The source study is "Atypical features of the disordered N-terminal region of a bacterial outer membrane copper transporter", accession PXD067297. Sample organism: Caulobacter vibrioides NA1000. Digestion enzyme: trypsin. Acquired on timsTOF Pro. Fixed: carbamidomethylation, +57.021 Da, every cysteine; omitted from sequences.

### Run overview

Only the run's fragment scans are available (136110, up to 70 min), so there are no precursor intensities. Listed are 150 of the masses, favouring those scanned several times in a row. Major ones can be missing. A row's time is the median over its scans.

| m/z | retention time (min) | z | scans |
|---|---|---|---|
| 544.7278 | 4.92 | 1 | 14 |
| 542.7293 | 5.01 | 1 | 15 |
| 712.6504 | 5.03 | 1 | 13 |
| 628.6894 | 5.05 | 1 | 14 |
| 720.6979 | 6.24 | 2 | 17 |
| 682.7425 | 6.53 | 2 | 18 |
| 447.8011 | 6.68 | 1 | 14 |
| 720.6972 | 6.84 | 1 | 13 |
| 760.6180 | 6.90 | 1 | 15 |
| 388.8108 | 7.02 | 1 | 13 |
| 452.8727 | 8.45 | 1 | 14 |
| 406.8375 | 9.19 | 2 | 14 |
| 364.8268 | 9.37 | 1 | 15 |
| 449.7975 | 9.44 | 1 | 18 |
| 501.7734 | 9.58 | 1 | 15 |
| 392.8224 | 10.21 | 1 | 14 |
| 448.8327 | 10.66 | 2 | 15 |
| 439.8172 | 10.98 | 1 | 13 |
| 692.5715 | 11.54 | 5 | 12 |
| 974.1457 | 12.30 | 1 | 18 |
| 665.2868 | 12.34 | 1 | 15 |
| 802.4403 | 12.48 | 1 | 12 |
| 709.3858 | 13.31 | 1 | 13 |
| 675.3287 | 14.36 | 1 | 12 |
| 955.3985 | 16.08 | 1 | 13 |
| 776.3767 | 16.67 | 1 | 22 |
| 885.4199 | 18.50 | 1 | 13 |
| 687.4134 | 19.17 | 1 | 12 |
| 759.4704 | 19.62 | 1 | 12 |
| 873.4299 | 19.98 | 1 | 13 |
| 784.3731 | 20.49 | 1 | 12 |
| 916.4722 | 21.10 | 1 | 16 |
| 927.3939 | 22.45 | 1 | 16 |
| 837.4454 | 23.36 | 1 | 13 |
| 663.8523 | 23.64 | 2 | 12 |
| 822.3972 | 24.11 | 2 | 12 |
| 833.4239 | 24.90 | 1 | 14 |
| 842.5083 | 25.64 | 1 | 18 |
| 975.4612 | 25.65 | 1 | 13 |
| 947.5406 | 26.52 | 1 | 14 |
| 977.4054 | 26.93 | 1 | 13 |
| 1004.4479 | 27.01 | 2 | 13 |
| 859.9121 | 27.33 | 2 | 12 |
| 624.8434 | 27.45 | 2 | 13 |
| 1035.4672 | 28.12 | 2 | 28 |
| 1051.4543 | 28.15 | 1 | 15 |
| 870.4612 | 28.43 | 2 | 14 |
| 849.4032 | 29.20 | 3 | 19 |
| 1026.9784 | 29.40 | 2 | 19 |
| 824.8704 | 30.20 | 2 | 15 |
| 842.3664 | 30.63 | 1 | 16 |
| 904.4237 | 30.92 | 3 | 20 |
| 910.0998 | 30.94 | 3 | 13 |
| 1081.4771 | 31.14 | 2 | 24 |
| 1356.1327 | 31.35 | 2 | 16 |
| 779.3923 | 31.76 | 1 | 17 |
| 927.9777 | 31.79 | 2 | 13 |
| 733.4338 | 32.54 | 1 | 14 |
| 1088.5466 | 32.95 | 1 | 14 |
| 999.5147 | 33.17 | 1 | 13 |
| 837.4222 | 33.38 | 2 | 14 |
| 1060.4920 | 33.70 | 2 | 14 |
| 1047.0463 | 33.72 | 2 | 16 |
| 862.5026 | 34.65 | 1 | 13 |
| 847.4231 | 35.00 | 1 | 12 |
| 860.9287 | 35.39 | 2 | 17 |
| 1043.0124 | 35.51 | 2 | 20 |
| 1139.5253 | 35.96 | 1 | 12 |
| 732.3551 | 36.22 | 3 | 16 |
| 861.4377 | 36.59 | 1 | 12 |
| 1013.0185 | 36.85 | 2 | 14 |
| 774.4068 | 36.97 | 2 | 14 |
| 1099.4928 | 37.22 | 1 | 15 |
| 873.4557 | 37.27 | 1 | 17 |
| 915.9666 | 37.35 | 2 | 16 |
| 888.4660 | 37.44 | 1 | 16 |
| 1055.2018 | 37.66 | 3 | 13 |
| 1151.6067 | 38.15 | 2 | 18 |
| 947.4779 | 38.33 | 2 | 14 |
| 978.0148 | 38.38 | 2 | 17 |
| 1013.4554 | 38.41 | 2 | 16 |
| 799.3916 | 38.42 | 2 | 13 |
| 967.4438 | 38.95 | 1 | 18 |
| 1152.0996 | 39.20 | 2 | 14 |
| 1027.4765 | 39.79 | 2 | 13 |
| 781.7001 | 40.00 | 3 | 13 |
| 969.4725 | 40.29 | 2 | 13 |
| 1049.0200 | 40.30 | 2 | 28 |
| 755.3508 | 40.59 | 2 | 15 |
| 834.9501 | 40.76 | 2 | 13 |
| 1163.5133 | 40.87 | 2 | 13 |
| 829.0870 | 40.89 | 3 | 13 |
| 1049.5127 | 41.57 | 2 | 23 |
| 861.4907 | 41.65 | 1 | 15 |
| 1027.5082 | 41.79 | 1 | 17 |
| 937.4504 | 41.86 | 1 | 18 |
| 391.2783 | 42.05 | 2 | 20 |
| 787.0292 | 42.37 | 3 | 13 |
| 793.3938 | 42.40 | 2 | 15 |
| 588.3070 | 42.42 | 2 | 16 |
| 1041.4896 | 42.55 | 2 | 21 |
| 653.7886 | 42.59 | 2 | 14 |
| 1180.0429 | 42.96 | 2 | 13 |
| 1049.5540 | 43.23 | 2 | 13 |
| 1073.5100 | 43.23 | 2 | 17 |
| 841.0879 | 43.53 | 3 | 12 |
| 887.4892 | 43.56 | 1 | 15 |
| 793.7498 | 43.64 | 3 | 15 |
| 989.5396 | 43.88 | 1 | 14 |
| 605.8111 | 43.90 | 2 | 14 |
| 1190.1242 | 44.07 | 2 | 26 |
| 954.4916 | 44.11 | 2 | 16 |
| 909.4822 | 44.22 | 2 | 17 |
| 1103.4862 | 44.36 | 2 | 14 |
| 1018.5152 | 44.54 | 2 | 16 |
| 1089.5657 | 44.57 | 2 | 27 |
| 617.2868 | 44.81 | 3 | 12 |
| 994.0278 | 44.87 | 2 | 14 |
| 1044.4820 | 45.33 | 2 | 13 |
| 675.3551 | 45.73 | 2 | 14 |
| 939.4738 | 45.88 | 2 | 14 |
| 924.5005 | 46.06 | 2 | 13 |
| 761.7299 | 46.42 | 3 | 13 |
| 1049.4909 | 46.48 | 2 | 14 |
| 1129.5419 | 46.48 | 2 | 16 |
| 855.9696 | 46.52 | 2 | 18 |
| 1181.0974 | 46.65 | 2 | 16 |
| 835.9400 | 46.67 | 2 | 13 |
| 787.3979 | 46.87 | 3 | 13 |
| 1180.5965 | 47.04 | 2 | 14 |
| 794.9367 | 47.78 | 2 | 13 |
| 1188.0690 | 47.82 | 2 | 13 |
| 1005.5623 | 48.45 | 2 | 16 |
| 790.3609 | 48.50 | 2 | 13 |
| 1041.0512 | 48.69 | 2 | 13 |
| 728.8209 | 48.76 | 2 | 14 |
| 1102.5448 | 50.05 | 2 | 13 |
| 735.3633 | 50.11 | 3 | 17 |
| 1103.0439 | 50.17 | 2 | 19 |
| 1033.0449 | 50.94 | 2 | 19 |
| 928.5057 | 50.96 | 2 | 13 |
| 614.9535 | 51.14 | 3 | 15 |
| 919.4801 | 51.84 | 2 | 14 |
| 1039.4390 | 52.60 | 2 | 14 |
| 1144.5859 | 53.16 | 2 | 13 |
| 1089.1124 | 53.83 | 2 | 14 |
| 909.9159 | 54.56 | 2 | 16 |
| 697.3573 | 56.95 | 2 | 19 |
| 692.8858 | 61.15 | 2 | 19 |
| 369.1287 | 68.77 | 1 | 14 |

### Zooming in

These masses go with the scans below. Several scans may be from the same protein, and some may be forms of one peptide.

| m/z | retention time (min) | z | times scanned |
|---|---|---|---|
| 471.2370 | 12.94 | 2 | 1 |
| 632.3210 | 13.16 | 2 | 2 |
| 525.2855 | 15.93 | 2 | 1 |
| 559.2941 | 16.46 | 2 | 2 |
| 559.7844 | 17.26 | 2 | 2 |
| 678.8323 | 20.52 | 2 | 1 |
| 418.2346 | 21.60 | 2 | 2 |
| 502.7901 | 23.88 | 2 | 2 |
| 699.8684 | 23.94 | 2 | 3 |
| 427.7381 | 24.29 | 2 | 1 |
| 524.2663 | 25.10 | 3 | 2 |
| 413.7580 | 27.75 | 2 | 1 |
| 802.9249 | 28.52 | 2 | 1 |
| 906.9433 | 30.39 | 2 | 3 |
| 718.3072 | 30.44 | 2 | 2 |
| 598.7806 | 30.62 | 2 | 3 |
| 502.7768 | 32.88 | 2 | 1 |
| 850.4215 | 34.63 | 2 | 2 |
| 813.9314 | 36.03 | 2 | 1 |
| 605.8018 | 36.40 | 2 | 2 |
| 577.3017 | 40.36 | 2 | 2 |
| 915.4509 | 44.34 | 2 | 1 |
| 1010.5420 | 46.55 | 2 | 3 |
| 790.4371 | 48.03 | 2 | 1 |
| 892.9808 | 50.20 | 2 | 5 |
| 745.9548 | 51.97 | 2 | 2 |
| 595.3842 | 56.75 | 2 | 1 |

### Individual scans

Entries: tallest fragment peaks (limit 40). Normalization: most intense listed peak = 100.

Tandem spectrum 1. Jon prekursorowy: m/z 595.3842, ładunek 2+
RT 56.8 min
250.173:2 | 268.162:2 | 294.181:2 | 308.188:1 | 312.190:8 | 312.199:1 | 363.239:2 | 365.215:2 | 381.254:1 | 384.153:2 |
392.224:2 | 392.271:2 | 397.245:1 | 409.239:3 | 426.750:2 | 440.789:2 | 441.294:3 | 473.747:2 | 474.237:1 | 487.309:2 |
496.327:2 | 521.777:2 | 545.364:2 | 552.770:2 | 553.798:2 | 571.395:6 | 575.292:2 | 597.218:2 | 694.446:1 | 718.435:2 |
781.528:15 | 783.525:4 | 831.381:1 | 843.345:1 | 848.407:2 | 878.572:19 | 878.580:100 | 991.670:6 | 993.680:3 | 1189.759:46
First choice: TPLPPIVAILR
Probability correct: 90%
Competing matches: n/a
Peaks accounted for: 294.18 b3-H2O, 312.19 b3, 409.24 b4, 571.40 y5, 781.53 y7, 878.58 y8, 991.67 y9, 1189.76 parent

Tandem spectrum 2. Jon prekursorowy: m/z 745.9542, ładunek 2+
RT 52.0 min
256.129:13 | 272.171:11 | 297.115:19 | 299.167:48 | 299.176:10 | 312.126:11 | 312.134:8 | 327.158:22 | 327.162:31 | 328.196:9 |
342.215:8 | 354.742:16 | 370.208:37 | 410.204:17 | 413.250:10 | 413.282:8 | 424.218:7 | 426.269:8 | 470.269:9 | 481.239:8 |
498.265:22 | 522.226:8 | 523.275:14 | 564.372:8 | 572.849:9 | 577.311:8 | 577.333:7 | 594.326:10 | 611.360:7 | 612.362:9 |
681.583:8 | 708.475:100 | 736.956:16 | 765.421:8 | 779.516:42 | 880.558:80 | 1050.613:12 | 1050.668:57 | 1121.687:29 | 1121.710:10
First choice: ALNAAGITAPLLLPR
Probability correct: 99%
Competing matches: n/a
Peaks accounted for: 272.17 y2, 299.17 b3, 342.22 a4, 370.21 b4, 424.22 b5-NH3, 470.27 a6, 481.24 b6-NH3, 498.27 b6, 594.33 b7-NH3, 611.36 b7, 708.48 y6, 736.96 parent-H2O^2, 765.42 b9-H2O, 779.52 y7, 880.56 y8, 1050.67 y10, 1121.71 y11

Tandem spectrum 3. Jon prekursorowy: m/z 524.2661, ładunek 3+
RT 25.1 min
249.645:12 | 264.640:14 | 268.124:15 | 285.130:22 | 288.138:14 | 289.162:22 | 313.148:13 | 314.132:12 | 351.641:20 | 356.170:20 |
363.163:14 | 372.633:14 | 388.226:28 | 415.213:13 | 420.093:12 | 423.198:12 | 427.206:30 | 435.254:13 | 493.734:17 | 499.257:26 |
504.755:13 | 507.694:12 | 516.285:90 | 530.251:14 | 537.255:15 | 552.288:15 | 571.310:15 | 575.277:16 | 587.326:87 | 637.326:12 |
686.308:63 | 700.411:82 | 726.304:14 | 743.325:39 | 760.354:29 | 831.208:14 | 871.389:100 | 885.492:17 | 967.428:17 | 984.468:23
First choice: FHAAMQGQLAQVGGR
Probability correct: 99%
Competing matches: n/a
Peaks accounted for: 285.13 b2, 289.16 y3, 356.17 b3, 363.16 b7-H2O^2, 388.23 y4, 427.21 b4, 499.26 y5-NH3, 516.29 y5, 587.33 y6, 686.31 b6, 700.41 y7, 726.30 b7-NH3, 743.33 b7, 871.39 b8, 885.49 y9, 967.43 b9-NH3, 984.47 b9

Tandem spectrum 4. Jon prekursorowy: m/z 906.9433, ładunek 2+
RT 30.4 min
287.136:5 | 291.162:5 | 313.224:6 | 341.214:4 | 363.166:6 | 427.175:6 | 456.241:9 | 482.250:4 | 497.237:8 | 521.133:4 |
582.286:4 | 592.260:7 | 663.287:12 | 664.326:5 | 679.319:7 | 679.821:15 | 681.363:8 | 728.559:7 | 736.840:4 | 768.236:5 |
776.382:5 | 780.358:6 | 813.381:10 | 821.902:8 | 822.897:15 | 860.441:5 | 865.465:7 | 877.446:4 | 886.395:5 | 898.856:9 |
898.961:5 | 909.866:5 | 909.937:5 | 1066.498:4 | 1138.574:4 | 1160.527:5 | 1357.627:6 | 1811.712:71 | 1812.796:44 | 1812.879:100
First choice: VAGIDPQPVCIAGQ[Deamidated]DSGK
Probability correct: 85%
Competing matches: something else (15%)
Peaks accounted for: 291.16 y3, 313.22 a4, 341.21 b4, 456.24 b5, 592.26 y6, 663.29 y7, 664.33 b7-NH3, 679.32 y13^2, 681.36 b7, 736.84 y14^2, 776.38 y8, 813.38 y16-NH3^2, 821.90 y16^2, 860.44 b9-NH3, 1357.63 y13

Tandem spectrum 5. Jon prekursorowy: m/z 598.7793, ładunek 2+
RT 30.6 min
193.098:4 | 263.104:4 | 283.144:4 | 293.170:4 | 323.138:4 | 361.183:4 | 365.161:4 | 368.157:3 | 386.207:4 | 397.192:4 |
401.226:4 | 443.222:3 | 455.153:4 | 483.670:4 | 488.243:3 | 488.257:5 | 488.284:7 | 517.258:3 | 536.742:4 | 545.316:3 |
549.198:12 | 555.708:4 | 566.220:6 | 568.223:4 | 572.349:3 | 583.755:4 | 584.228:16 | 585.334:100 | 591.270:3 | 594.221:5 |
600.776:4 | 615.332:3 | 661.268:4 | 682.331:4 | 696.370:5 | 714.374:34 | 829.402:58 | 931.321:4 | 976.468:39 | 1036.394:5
First choice: GYFDEPALER
Probability correct: 99%
Competing matches: n/a
Peaks accounted for: 193.10 a2, 293.17 y5^2, 368.16 b3, 488.28 y4, 585.33 y5, 594.22 b5-H2O, 696.37 y6-H2O, 714.37 y6, 829.40 y7, 976.47 y8

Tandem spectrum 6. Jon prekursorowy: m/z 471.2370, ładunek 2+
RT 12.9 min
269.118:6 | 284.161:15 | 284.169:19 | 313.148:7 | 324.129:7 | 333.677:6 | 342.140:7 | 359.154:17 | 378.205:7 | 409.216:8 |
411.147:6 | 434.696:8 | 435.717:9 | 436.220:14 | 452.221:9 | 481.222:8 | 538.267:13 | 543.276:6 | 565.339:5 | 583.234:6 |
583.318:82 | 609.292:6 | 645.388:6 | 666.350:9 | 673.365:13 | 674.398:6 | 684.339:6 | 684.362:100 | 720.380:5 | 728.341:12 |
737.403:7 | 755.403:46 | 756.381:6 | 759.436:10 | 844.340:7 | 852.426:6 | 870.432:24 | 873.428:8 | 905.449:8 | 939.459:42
First choice: ADATIADHK
Probability correct: 99%
Competing matches: n/a
Peaks accounted for: 284.17 y2, 324.13 internal ADH, 333.68 y6-H2O^2, 359.15 b4, 378.21 y7^2, 435.72 y8^2, 452.22 y4-H2O, 543.28 b6, 583.32 y5, 666.35 y6-H2O, 684.36 y6, 755.40 y7, 852.43 y8-H2O, 870.43 y8

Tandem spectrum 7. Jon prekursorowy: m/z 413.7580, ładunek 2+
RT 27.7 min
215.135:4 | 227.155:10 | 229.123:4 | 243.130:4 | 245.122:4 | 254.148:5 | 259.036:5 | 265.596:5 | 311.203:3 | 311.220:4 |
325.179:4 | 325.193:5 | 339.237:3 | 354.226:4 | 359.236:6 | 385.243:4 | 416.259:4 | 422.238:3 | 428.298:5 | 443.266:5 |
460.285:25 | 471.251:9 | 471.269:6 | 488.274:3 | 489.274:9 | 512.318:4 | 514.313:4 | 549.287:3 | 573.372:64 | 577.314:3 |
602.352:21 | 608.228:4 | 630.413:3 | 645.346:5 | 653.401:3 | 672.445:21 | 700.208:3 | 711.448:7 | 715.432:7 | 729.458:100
First choice: PGVITLAR
Probability correct: 99%
Competing matches: n/a
Peaks accounted for: 254.15 b3, 359.24 y3, 443.27 y4-NH3, 460.29 y4, 573.37 y5, 672.45 y6, 711.45 y7-H2O, 729.46 y7

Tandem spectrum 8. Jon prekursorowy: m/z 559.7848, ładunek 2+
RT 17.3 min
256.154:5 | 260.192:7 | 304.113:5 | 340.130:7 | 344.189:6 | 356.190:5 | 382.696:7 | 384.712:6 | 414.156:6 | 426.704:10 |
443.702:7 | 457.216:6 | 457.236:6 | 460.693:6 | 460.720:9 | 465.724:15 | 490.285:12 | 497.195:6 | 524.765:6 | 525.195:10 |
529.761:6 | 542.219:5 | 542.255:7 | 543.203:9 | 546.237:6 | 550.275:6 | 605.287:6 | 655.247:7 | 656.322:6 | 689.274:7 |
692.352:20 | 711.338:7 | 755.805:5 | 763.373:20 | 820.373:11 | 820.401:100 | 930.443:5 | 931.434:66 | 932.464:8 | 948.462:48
First choice: AVQGASDTQ[Deamidated]LK
Probability correct: 95%
Competing matches: n/a
Peaks accounted for: 260.19 y2, 304.11 internal SDT, 356.19 b4, 465.72 y9-H2O^2, 490.29 y4, 692.35 y6, 763.37 y7, 820.40 y8, 930.44 y9-H2O, 931.43 y9-NH3, 948.46 y9

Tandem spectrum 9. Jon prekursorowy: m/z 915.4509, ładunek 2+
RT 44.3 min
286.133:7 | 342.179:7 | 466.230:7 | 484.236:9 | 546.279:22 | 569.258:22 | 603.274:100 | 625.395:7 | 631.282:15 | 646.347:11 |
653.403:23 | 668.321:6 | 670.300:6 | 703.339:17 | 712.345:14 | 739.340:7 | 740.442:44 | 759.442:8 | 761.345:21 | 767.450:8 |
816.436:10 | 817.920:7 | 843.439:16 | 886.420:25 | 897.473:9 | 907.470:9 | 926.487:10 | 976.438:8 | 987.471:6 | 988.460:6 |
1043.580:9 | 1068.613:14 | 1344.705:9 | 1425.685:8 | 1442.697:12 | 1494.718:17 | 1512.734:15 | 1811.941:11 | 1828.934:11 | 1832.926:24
First choice: ALCGAGTVLTPDAVDAVAE
Probability correct: 60%
Competing matches: something else (40%)
Peaks accounted for: 631.28 b7, 712.35 b8-H2O, 843.44 b9, 886.42 y9, 926.49 b10-H2O, 987.47 y10, 1494.72 b16-H2O, 1512.73 b16

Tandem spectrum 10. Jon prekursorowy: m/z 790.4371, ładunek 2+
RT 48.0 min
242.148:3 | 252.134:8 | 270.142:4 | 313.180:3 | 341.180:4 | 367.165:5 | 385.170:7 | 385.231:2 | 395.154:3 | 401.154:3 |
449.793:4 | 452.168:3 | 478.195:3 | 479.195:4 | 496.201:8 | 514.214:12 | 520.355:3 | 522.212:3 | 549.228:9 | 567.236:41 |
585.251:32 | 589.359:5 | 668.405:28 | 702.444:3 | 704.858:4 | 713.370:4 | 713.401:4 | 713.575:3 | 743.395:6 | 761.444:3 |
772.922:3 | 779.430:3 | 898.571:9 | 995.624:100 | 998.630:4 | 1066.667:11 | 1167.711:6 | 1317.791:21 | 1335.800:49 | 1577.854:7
First choice: EDPATAPPVLLLTSR
Probability correct: 99%
Competing matches: n/a
Peaks accounted for: 341.18 internal PATA, 385.17 internal DPAT, 395.15 b4-H2O, 449.79 y8^2, 496.20 b5-H2O, 514.21 b5, 567.24 b6-H2O, 585.25 b6, 589.36 y5, 668.41 y13^2, 702.44 y6, 898.57 y8, 995.62 y9, 1066.67 y10, 1167.71 y11, 1317.79 y13-H2O, 1335.80 y13

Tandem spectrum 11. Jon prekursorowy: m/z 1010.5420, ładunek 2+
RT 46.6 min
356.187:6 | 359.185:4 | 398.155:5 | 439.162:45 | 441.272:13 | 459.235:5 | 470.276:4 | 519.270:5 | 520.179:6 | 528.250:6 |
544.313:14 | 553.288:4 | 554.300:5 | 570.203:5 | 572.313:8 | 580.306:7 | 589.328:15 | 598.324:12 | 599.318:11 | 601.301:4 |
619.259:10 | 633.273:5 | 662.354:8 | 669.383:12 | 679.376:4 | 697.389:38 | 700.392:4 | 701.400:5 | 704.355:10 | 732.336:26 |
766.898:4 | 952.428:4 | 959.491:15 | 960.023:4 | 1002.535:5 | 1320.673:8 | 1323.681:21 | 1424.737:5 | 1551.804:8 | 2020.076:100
First choice: AGVGAIEVPLNSPDPVESIR
Probability correct: 80%
Competing matches: something else (20%)
Peaks accounted for: 356.19 b5, 580.31 b7-H2O, 598.32 b7, 662.35 y12^2, 679.38 b8-H2O, 697.39 b8, 700.39 y6, 1320.67 b14, 1323.68 y12, 1551.80 y14, 2020.08 parent

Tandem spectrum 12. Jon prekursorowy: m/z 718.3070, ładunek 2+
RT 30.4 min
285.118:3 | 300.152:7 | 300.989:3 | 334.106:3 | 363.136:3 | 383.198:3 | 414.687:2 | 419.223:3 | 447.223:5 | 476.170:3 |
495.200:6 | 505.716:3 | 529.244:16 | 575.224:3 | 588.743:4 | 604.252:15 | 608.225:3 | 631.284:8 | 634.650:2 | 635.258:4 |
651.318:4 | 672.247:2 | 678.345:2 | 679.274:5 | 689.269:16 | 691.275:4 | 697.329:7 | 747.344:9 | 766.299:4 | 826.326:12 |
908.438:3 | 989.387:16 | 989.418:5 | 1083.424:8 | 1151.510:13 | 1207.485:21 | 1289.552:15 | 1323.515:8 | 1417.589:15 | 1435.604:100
First choice: IDAFYHCPFHE
Probability correct: 99%
Competing matches: n/a
Peaks accounted for: 285.12 y2, 300.15 b3, 447.22 b4, 495.20 y7^2, 529.24 y4, 604.25 y9^2, 608.23 internal FYHC, 689.27 y5, 747.34 b6, 826.33 y6, 989.39 y7, 1151.51 b9, 1207.49 y9, 1435.60 parent

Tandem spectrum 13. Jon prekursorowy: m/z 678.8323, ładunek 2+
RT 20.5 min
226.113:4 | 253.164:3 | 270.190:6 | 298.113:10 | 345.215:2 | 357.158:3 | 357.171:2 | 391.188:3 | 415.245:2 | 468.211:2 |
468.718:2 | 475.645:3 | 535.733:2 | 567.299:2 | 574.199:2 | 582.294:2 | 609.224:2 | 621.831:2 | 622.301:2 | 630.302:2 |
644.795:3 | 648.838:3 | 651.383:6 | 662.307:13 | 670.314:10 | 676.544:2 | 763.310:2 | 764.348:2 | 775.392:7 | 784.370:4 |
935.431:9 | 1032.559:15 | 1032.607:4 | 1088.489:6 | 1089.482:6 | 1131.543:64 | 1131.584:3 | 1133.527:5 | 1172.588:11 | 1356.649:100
First choice: PQPVCIAGQDSGK
Probability correct: 80%
Competing matches: something else (20%)
Peaks accounted for: 357.16 internal PVC, 468.21 y9^2, 630.30 y12^2, 662.31 y7, 670.31 parent-NH3^2, 775.39 y8, 935.43 y9, 1131.54 y11, 1356.65 parent

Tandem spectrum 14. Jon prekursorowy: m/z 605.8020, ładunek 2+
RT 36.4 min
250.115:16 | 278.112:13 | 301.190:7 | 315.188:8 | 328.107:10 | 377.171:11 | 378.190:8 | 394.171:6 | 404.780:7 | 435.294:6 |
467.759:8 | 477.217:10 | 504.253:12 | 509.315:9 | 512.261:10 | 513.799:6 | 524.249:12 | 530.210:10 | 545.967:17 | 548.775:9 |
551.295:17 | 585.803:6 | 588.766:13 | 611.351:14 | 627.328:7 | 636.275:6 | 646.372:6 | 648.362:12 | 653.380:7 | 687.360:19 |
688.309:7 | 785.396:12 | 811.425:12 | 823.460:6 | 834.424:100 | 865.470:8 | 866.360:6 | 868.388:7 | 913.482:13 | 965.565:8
First choice: NYVFHDFLR
Probability correct: 95%
Competing matches: n/a
Peaks accounted for: 250.12 a2, 278.11 b2, 524.25 b4, 548.78 y8^2, 687.36 y5, 834.42 y6

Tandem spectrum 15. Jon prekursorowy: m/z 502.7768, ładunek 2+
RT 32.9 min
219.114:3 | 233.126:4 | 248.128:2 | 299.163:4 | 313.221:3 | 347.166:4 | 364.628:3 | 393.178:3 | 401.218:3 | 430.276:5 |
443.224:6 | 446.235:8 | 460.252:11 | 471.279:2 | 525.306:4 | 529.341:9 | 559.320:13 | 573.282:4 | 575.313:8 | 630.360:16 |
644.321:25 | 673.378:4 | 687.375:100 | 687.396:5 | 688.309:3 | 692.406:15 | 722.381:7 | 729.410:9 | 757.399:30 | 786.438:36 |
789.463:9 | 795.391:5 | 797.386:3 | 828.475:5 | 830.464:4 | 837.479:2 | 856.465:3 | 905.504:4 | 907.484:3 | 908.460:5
First choice: AFVGAVLGDR
Probability correct: 99%
Competing matches: n/a
Peaks accounted for: 219.11 b2, 347.17 y3, 443.22 y4-NH3, 446.24 b5, 460.25 y4, 559.32 y5, 630.36 y6, 687.38 y7, 786.44 y8

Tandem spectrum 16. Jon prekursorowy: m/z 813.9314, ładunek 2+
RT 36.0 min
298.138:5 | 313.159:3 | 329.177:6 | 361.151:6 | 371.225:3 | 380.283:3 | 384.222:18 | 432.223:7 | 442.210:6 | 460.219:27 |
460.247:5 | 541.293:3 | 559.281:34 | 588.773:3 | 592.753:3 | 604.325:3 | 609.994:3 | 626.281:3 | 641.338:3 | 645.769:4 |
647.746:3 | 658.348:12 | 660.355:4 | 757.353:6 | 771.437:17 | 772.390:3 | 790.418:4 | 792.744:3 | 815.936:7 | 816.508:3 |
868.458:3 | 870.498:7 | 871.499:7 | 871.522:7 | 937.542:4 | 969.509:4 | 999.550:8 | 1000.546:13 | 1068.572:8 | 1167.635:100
First choice: VTAGMPAQ[Deamidated]VIVPTGER
Probability correct: 90%
Competing matches: n/a
Peaks accounted for: 298.14 internal PAQ[Deamidated], 329.18 b4, 361.15 internal TAGM, 432.22 a5, 442.21 b5-H2O, 460.22 b5, 559.28 y5, 658.35 y6, 757.35 b8, 771.44 y7, 870.50 y8, 871.50 y8 M+1, 969.51 b10, 999.55 y9, 1068.57 b11, 1167.64 y11

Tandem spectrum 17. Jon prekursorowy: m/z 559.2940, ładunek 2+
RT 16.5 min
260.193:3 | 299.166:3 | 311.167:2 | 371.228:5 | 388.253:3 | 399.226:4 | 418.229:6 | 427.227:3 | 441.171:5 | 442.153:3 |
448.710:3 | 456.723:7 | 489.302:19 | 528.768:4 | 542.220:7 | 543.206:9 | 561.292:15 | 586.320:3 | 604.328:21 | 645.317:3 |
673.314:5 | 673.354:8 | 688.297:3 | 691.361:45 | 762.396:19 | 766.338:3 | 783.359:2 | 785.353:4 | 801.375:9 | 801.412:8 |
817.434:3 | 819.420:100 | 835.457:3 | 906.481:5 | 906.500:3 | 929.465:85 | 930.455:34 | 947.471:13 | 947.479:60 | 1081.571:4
Relative to scan 8, the neutral mass is about 0.98 Da lighter. The peaks in common include that scan's y2. Shifted by that mass: scan 8's y4 to 489.30, y6 to 691.36, y7 to 762.40, y8 to 819.42, y9 to 947.48.
First choice: AVQGASDTQLK
Probability correct: 99%
Competing matches: n/a
Peaks accounted for: 260.19 y2, 299.17 b3, 371.23 y3-NH3, 388.25 y3, 427.23 b5, 489.30 y4, 586.32 y5-H2O, 604.33 y5, 673.35 y6-H2O, 691.36 y6, 762.40 y7, 801.41 y8-H2O, 819.42 y8, 929.47 y9-H2O, 930.46 y9-NH3, 947.48 y9

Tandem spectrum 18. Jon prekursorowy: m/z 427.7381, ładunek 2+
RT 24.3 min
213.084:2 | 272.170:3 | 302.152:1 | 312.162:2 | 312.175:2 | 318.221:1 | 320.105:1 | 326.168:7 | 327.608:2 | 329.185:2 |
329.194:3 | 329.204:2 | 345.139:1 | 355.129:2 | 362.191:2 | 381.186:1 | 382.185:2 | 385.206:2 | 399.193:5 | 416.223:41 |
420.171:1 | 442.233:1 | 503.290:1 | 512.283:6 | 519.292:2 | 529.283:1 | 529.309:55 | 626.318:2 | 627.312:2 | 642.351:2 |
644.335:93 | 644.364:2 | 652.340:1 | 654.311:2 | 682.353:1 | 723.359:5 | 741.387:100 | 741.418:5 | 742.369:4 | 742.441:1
First choice: IPDLSGPR
Probability correct: 99%
Competing matches: n/a
Peaks accounted for: 272.17 y2, 312.16 y3-NH3, 326.17 b3, 329.19 y3, 362.19 y7-H2O^2, 399.19 y4-NH3, 416.22 y4, 512.28 y5-NH3, 529.31 y5, 626.32 y6-H2O, 627.31 y6-NH3, 644.34 y6, 741.39 y7

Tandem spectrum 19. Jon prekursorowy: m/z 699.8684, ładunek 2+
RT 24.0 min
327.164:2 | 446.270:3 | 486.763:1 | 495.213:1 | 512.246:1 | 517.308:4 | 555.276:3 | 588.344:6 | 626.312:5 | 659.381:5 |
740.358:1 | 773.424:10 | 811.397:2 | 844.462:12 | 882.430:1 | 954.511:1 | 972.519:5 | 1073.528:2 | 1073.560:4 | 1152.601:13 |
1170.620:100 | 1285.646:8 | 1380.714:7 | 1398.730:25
First choice: LDPTQANAAAGITR
Probability correct: 99%
Competing matches: n/a
Peaks accounted for: 327.16 internal PTQ, 446.27 y4, 486.76 y10^2, 512.25 internal PTQAN, 517.31 y5, 555.28 b5, 588.34 y6, 626.31 b6, 659.38 y7, 740.36 b7, 773.42 y8, 811.40 b8, 844.46 y9, 882.43 b9, 954.51 y10-H2O, 972.52 y10, 1073.56 y11, 1152.60 y12-H2O, 1170.62 y12, 1285.65 y13, 1398.73 parent

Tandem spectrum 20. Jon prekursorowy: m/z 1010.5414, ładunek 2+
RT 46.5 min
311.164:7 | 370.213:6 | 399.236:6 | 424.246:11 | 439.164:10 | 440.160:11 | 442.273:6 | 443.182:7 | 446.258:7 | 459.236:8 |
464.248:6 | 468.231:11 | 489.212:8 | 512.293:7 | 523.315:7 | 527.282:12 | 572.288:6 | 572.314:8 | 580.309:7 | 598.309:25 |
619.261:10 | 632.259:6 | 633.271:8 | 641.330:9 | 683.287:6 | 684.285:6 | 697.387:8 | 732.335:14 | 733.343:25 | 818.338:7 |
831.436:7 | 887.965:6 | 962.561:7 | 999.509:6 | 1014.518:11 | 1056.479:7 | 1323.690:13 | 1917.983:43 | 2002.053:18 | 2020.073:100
First choice: AGVGAIEVPLNSPDPVESIR
Probability correct: 60%
Competing matches: something else (40%)
Peaks accounted for: 580.31 b7-H2O, 598.31 b7, 697.39 b8, 887.97 y17-H2O^2, 999.51 y9, 1323.69 y12, 2020.07 parent

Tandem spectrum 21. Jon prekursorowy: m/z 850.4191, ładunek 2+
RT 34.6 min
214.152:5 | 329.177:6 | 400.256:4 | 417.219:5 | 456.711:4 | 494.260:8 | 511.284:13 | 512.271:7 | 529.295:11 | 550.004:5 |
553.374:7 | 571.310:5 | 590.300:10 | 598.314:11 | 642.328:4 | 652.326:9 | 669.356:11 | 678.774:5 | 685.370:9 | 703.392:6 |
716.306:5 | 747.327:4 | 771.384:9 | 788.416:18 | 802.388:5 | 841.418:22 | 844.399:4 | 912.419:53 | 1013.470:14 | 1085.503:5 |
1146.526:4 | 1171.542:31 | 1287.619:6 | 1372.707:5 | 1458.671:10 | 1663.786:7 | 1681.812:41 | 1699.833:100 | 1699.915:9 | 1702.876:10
First choice: QLSSLSATPVGASMVHD
Probability correct: 90%
Competing matches: n/a
Peaks accounted for: 214.15 a2, 329.18 b3, 456.71 y9^2, 511.28 b5-H2O, 512.27 b5-NH3, 529.30 b5, 598.31 b6-H2O, 669.36 b7-H2O, 716.31 y7, 771.38 b8-NH3, 788.42 b8, 841.42 parent-H2O^2, 912.42 y9, 1013.47 y10, 1171.54 y12, 1458.67 y15, 1699.83 parent

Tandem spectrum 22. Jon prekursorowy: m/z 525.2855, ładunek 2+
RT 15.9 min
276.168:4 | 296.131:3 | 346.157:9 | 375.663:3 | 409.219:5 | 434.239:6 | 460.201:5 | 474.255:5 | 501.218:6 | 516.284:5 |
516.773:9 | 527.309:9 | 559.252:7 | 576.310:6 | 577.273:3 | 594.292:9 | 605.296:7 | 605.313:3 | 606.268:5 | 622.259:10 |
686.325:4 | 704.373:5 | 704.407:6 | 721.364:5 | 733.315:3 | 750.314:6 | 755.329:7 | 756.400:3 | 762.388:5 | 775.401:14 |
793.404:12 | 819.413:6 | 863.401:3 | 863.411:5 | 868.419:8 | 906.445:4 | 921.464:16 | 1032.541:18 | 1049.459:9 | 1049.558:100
First choice: KQATFKPTE
Probability correct: 95%
Competing matches: n/a
Peaks accounted for: 346.16 y3, 474.26 y4, 516.28 parent-H2O^2, 516.77 parent-NH3^2, 576.31 b5, 704.41 b6, 775.40 y7-H2O, 793.40 y7, 921.46 y8, 1049.56 parent

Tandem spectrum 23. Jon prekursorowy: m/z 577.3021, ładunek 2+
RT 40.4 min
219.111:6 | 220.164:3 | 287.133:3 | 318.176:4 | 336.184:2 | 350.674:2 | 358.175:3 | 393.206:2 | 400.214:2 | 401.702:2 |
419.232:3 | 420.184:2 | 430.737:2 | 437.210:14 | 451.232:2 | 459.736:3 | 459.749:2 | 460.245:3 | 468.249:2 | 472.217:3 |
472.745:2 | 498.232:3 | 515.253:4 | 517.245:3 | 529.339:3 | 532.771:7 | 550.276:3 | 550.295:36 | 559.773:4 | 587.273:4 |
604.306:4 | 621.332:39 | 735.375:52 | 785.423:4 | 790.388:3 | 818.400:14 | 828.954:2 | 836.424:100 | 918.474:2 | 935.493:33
First choice: AFVTNALFDR
Probability correct: 99%
Competing matches: n/a
Peaks accounted for: 219.11 b2, 287.13 internal TNA, 318.18 b3, 400.21 internal TNAL, 419.23 b4, 420.18 y3-NH3, 437.21 y3, 459.74 y8-NH3^2, 468.25 y8^2, 515.25 b5-H2O, 532.77 y9-H2O^2, 550.30 y4, 587.27 b6-NH3, 604.31 b6, 621.33 y5, 735.38 y6, 818.40 y7-H2O, 836.42 y7, 918.47 y8-NH3, 935.49 y8

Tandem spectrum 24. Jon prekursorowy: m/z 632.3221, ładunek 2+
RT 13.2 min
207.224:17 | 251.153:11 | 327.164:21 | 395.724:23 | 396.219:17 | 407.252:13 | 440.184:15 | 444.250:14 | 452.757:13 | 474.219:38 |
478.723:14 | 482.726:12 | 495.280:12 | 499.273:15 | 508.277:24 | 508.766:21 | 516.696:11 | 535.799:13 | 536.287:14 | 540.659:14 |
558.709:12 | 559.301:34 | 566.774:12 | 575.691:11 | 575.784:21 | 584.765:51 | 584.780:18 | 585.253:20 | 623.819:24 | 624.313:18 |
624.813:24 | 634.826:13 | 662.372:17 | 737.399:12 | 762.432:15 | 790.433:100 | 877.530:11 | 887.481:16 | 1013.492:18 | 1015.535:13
First choice: IHRPASQPQTE
Probability correct: 99%
Competing matches: n/a
Peaks accounted for: 251.15 b2, 327.16 internal PQT, 395.72 b7^2, 407.25 b3, 444.25 b8^2, 474.22 y4, 499.27 b9-H2O^2, 508.28 b9^2, 566.77 y10-H2O^2, 575.78 y10^2, 585.25 y5-NH3, 623.82 parent-NH3^2, 662.37 b6, 762.43 a7, 790.43 b7, 887.48 b8, 1013.49 y9, 1015.54 b9

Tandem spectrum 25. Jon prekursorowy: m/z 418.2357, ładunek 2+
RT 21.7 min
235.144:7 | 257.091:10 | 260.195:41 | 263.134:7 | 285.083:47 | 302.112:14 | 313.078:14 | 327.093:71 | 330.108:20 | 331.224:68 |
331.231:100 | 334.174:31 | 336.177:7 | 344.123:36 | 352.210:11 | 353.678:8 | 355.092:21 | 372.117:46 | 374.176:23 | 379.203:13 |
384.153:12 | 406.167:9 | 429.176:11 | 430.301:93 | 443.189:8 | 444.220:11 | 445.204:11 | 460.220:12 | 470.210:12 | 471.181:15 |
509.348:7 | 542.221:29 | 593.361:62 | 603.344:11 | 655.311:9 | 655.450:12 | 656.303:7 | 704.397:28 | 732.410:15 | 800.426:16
First choice: NQYVALK
Probability correct: 95%
Competing matches: n/a
Peaks accounted for: 260.20 y2, 331.23 y3, 334.17 internal YVA, 406.17 b3, 430.30 y4, 593.36 y5, 704.40 y6-NH3

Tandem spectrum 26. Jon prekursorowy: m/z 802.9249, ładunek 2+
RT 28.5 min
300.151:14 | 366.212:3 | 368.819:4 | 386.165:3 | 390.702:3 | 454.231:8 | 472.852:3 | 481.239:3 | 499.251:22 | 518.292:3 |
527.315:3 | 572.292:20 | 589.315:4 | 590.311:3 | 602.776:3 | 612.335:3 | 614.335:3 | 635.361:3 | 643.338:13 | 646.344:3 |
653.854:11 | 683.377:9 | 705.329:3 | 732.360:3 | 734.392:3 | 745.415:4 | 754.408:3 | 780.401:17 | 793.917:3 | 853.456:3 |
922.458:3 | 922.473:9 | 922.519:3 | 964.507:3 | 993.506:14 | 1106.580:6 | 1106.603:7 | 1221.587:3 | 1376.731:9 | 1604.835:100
First choice: DLAAGALAAAHAPAAADK
Probability correct: 99%
Competing matches: n/a
Peaks accounted for: 300.15 b3, 481.24 b6-H2O, 499.25 b6, 589.32 y13^2, 612.34 b7, 643.34 y7, 683.38 b8, 745.42 y17^2, 754.41 b9, 780.40 y8, 793.92 parent-H2O^2, 922.47 y10, 993.51 y11, 1106.60 y12, 1376.73 y16, 1604.84 parent

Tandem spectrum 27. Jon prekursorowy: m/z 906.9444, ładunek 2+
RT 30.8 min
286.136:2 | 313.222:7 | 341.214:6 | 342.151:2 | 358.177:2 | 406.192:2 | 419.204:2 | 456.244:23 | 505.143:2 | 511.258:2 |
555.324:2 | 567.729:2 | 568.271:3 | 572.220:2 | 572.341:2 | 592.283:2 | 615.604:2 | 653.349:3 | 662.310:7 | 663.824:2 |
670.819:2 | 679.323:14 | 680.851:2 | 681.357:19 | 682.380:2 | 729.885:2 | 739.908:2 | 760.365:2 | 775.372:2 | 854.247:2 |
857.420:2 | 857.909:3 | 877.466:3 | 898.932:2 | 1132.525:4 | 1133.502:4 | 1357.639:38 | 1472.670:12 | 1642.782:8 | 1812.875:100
First choice: VAGIDPQPVCIAGQ[Deamidated]DSGK
Probability correct: 25%
Competing matches: something else (75%)
Peaks accounted for: 313.22 a4, 341.21 b4, 406.19 y4, 456.24 b5, 670.82 y13-NH3^2, 679.32 y13^2, 681.36 b7, 857.42 y17^2, 877.47 b9, 1132.53 y11, 1357.64 y13, 1472.67 y14, 1642.78 y16, 1812.88 parent

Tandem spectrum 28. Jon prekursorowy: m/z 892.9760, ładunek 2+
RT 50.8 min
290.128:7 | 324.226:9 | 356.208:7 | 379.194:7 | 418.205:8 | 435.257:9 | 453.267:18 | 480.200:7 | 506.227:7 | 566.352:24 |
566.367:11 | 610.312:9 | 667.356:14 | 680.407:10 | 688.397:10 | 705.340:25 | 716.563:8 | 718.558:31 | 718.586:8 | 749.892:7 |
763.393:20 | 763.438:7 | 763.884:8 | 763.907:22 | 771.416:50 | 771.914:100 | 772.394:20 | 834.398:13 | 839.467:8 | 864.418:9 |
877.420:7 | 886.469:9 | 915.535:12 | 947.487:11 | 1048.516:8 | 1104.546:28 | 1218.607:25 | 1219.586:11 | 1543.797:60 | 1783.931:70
First choice: EIPILNGTIQ[Deamidated]SLSQDR
Probability correct: 80%
Competing matches: EIPILNGTIQSLSQDR at M+1 (15%)
Deamidation and a 13C precursor both add about 1 Da.
Peaks accounted for (top candidate): 324.23 internal IPI, 418.21 y3, 435.26 b4-H2O, 453.27 b4, 566.35 b5, 680.41 b6, 705.34 y6, 763.39 y14-NH3^2, 771.91 y14^2, 834.40 y7, 947.49 y8, 1048.52 y9, 1219.59 y11

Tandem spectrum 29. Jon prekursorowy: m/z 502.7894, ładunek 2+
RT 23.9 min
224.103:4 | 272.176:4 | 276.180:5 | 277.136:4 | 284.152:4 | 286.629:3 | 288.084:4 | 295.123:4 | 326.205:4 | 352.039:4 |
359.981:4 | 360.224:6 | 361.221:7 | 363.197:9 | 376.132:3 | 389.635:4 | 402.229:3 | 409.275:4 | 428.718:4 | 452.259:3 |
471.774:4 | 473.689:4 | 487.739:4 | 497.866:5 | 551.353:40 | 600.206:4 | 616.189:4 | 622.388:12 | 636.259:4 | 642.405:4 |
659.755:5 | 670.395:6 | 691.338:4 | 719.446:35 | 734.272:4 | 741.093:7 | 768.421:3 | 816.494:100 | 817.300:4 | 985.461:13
First choice: TSPPAPPPLK
Probability correct: 90%
Competing matches: n/a
Peaks accounted for: 276.18 y5^2, 360.22 y7^2, 551.35 y5, 622.39 y6, 719.45 y7, 816.49 y8

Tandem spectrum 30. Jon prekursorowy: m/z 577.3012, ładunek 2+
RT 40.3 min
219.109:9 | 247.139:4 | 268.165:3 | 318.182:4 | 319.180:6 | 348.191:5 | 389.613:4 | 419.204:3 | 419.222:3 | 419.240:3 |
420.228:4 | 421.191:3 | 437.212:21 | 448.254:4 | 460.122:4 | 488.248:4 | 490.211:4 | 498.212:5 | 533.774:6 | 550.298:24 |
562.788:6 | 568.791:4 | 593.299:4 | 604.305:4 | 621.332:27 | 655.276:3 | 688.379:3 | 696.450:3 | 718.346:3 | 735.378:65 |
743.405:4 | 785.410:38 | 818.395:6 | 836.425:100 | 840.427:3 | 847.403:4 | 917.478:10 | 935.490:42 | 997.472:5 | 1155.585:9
Same precursor as scan 23 and at about the same time. The peaks in common include scan 23's b4, b6, y3, y4, y5, y6, y7 and y8.
First choice: AFVTNALFDR
Probability correct: 99%
Competing matches: n/a
Peaks accounted for: 219.11 b2, 318.18 b3, 348.19 internal FVT, 419.20 y3-H2O, 419.22 b4, 437.21 y3, 550.30 y4, 568.79 parent-NH3^2, 604.31 b6, 621.33 y5, 718.35 y6-NH3, 735.38 y6, 836.43 y7, 917.48 y8-H2O, 935.49 y8

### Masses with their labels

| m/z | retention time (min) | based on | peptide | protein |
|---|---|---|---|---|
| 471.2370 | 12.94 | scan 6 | ADATIADHK | Phosphoglycerate mutase (A0A0H3C9Z2) |
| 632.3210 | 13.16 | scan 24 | IHRPASQPQTE | Two-component response regulator (A0A0H3CD95) |
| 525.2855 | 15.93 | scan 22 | KQATFKPTE | Uncharacterized protein (A0A0H3IZC6) |
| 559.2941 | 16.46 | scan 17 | AVQGASDTQLK | rsaE |
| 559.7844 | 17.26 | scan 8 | AVQGASDTQ[Deamidated]LK | rsaE |
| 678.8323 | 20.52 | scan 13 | PQPVCIAGQDSGK (uncertain) | Vegetatible incompatibility protein HET-E-1 (A0A0H3C517), if the peptide is right |
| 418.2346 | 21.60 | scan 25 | NQYVALK | rsaE |
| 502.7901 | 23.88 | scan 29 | TSPPAPPPLK | D,D-heptose 1,7-bisphosphate phosphatase (A0A0H3CCB7) |
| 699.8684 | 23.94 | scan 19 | LDPTQANAAAGITR | rsaE |
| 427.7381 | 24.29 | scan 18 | IPDLSGPR | Vegetatible incompatibility protein HET-E-1 (A0A0H3C517) |
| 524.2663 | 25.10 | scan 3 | FHAAMQGQLAQVGGR | D,D-heptose 1,7-bisphosphate phosphatase (A0A0H3CCB7) |
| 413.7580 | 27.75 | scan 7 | PGVITLAR | Phosphoglycerate mutase (A0A0H3C9Z2) |
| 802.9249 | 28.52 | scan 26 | DLAAGALAAAHAPAAADK | NADH-ubiquinone oxidoreductase (A0A0H3CF78) |
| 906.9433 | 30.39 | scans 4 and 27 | VAGIDPQPVCIAGQ[Deamidated]DSGK | Vegetatible incompatibility protein HET-E-1 (A0A0H3C517) |
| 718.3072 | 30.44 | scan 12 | IDAFYHCPFHE | D,D-heptose 1,7-bisphosphate phosphatase (A0A0H3CCB7) |
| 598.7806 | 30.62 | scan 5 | GYFDEPALER | D,D-heptose 1,7-bisphosphate phosphatase (A0A0H3CCB7) |
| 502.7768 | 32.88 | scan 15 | AFVGAVLGDR | D,D-heptose 1,7-bisphosphate phosphatase (A0A0H3CCB7) |
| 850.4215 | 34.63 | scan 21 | QLSSLSATPVGASMVHD | Uncharacterized protein (A0A0H3IZC6) |
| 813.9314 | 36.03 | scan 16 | VTAGMPAQ[Deamidated]VIVPTGER | rsaE |
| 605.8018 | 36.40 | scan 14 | NYVFHDFLR | Lipopolysaccharide biosynthesis protein (A0A0H3C6B7) |
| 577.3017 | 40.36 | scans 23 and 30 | AFVTNALFDR | Vegetatible incompatibility protein HET-E-1 (A0A0H3C517) |
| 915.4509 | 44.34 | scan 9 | ALCGAGTVLTPDAVDAVAE (uncertain) | 2-dehydro-3-deoxy-6-phosphogalactonate aldolase (A0A0H3C6E0), if the peptide is right |
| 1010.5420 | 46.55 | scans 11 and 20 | AGVGAIEVPLNSPDPVESIR (uncertain) | 2-dehydro-3-deoxy-6-phosphogalactonate aldolase (A0A0H3C6E0), if the peptide is right |
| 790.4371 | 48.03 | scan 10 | EDPATAPPVLLLTSR | Two-component response regulator (A0A0H3CD95) |
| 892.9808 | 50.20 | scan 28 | EIPILNGTIQ[Deamidated]SLSQDR (uncertain) | rsaE |
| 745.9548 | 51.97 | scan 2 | ALNAAGITAPLLLPR | Lipopolysaccharide biosynthesis protein (A0A0H3C6B7) |
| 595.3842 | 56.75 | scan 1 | TPLPPIVAILR | 2-dehydro-3-deoxy-6-phosphogalactonate aldolase (A0A0H3C6E0) |

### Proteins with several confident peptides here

- Scans 2 and 14: 2 peptides of Lipopolysaccharide biosynthesis protein (CCNA_00667, A0A0H3C6B7). These scans cover residues 151-165 and 208-216 of its 394 residues.
- Scans 3, 5, 12, 15 and 29: 5 peptides of D,D-heptose 1,7-bisphosphate phosphatase (CCNA_03731, A0A0H3CCB7). These scans cover residues 2-11, 66-101 and 167-176 of its 181 residues.
- Scans 4, 18, 23 and 30: 3 peptides of Vegetatible incompatibility protein HET-E-1 (CCNA_00326, A0A0H3C517). These scans cover residues 7-16, 267-284 and 332-339 of its 343 residues. Scans 13 and 27 may belong here too.
- Scans 6 and 7: 2 peptides of Phosphoglycerate mutase (CCNA_02152, A0A0H3C9Z2). These scans cover residues 17-25 and 31-38 of its 219 residues.
- Scans 8, 16, 17, 19, 25 and 28: 5 peptides of Membrane fusion protein (MFP) family protein (rsaE, A0A0H3C6E1). These scans cover residues 87-107, 236-246, 355-370 and 400-415 of its 436 residues.
- Scans 10 and 24: 2 peptides of Two-component response regulator (CCNA_03434, A0A0H3CD95). These scans cover residues 102-116 and 154-164 of its 270 residues.
- Scans 21 and 22: 2 peptides of Uncharacterized protein (CCNA_03941, A0A0H3IZC6). These scans cover residues 55-71 and 78-86 of its 120 residues.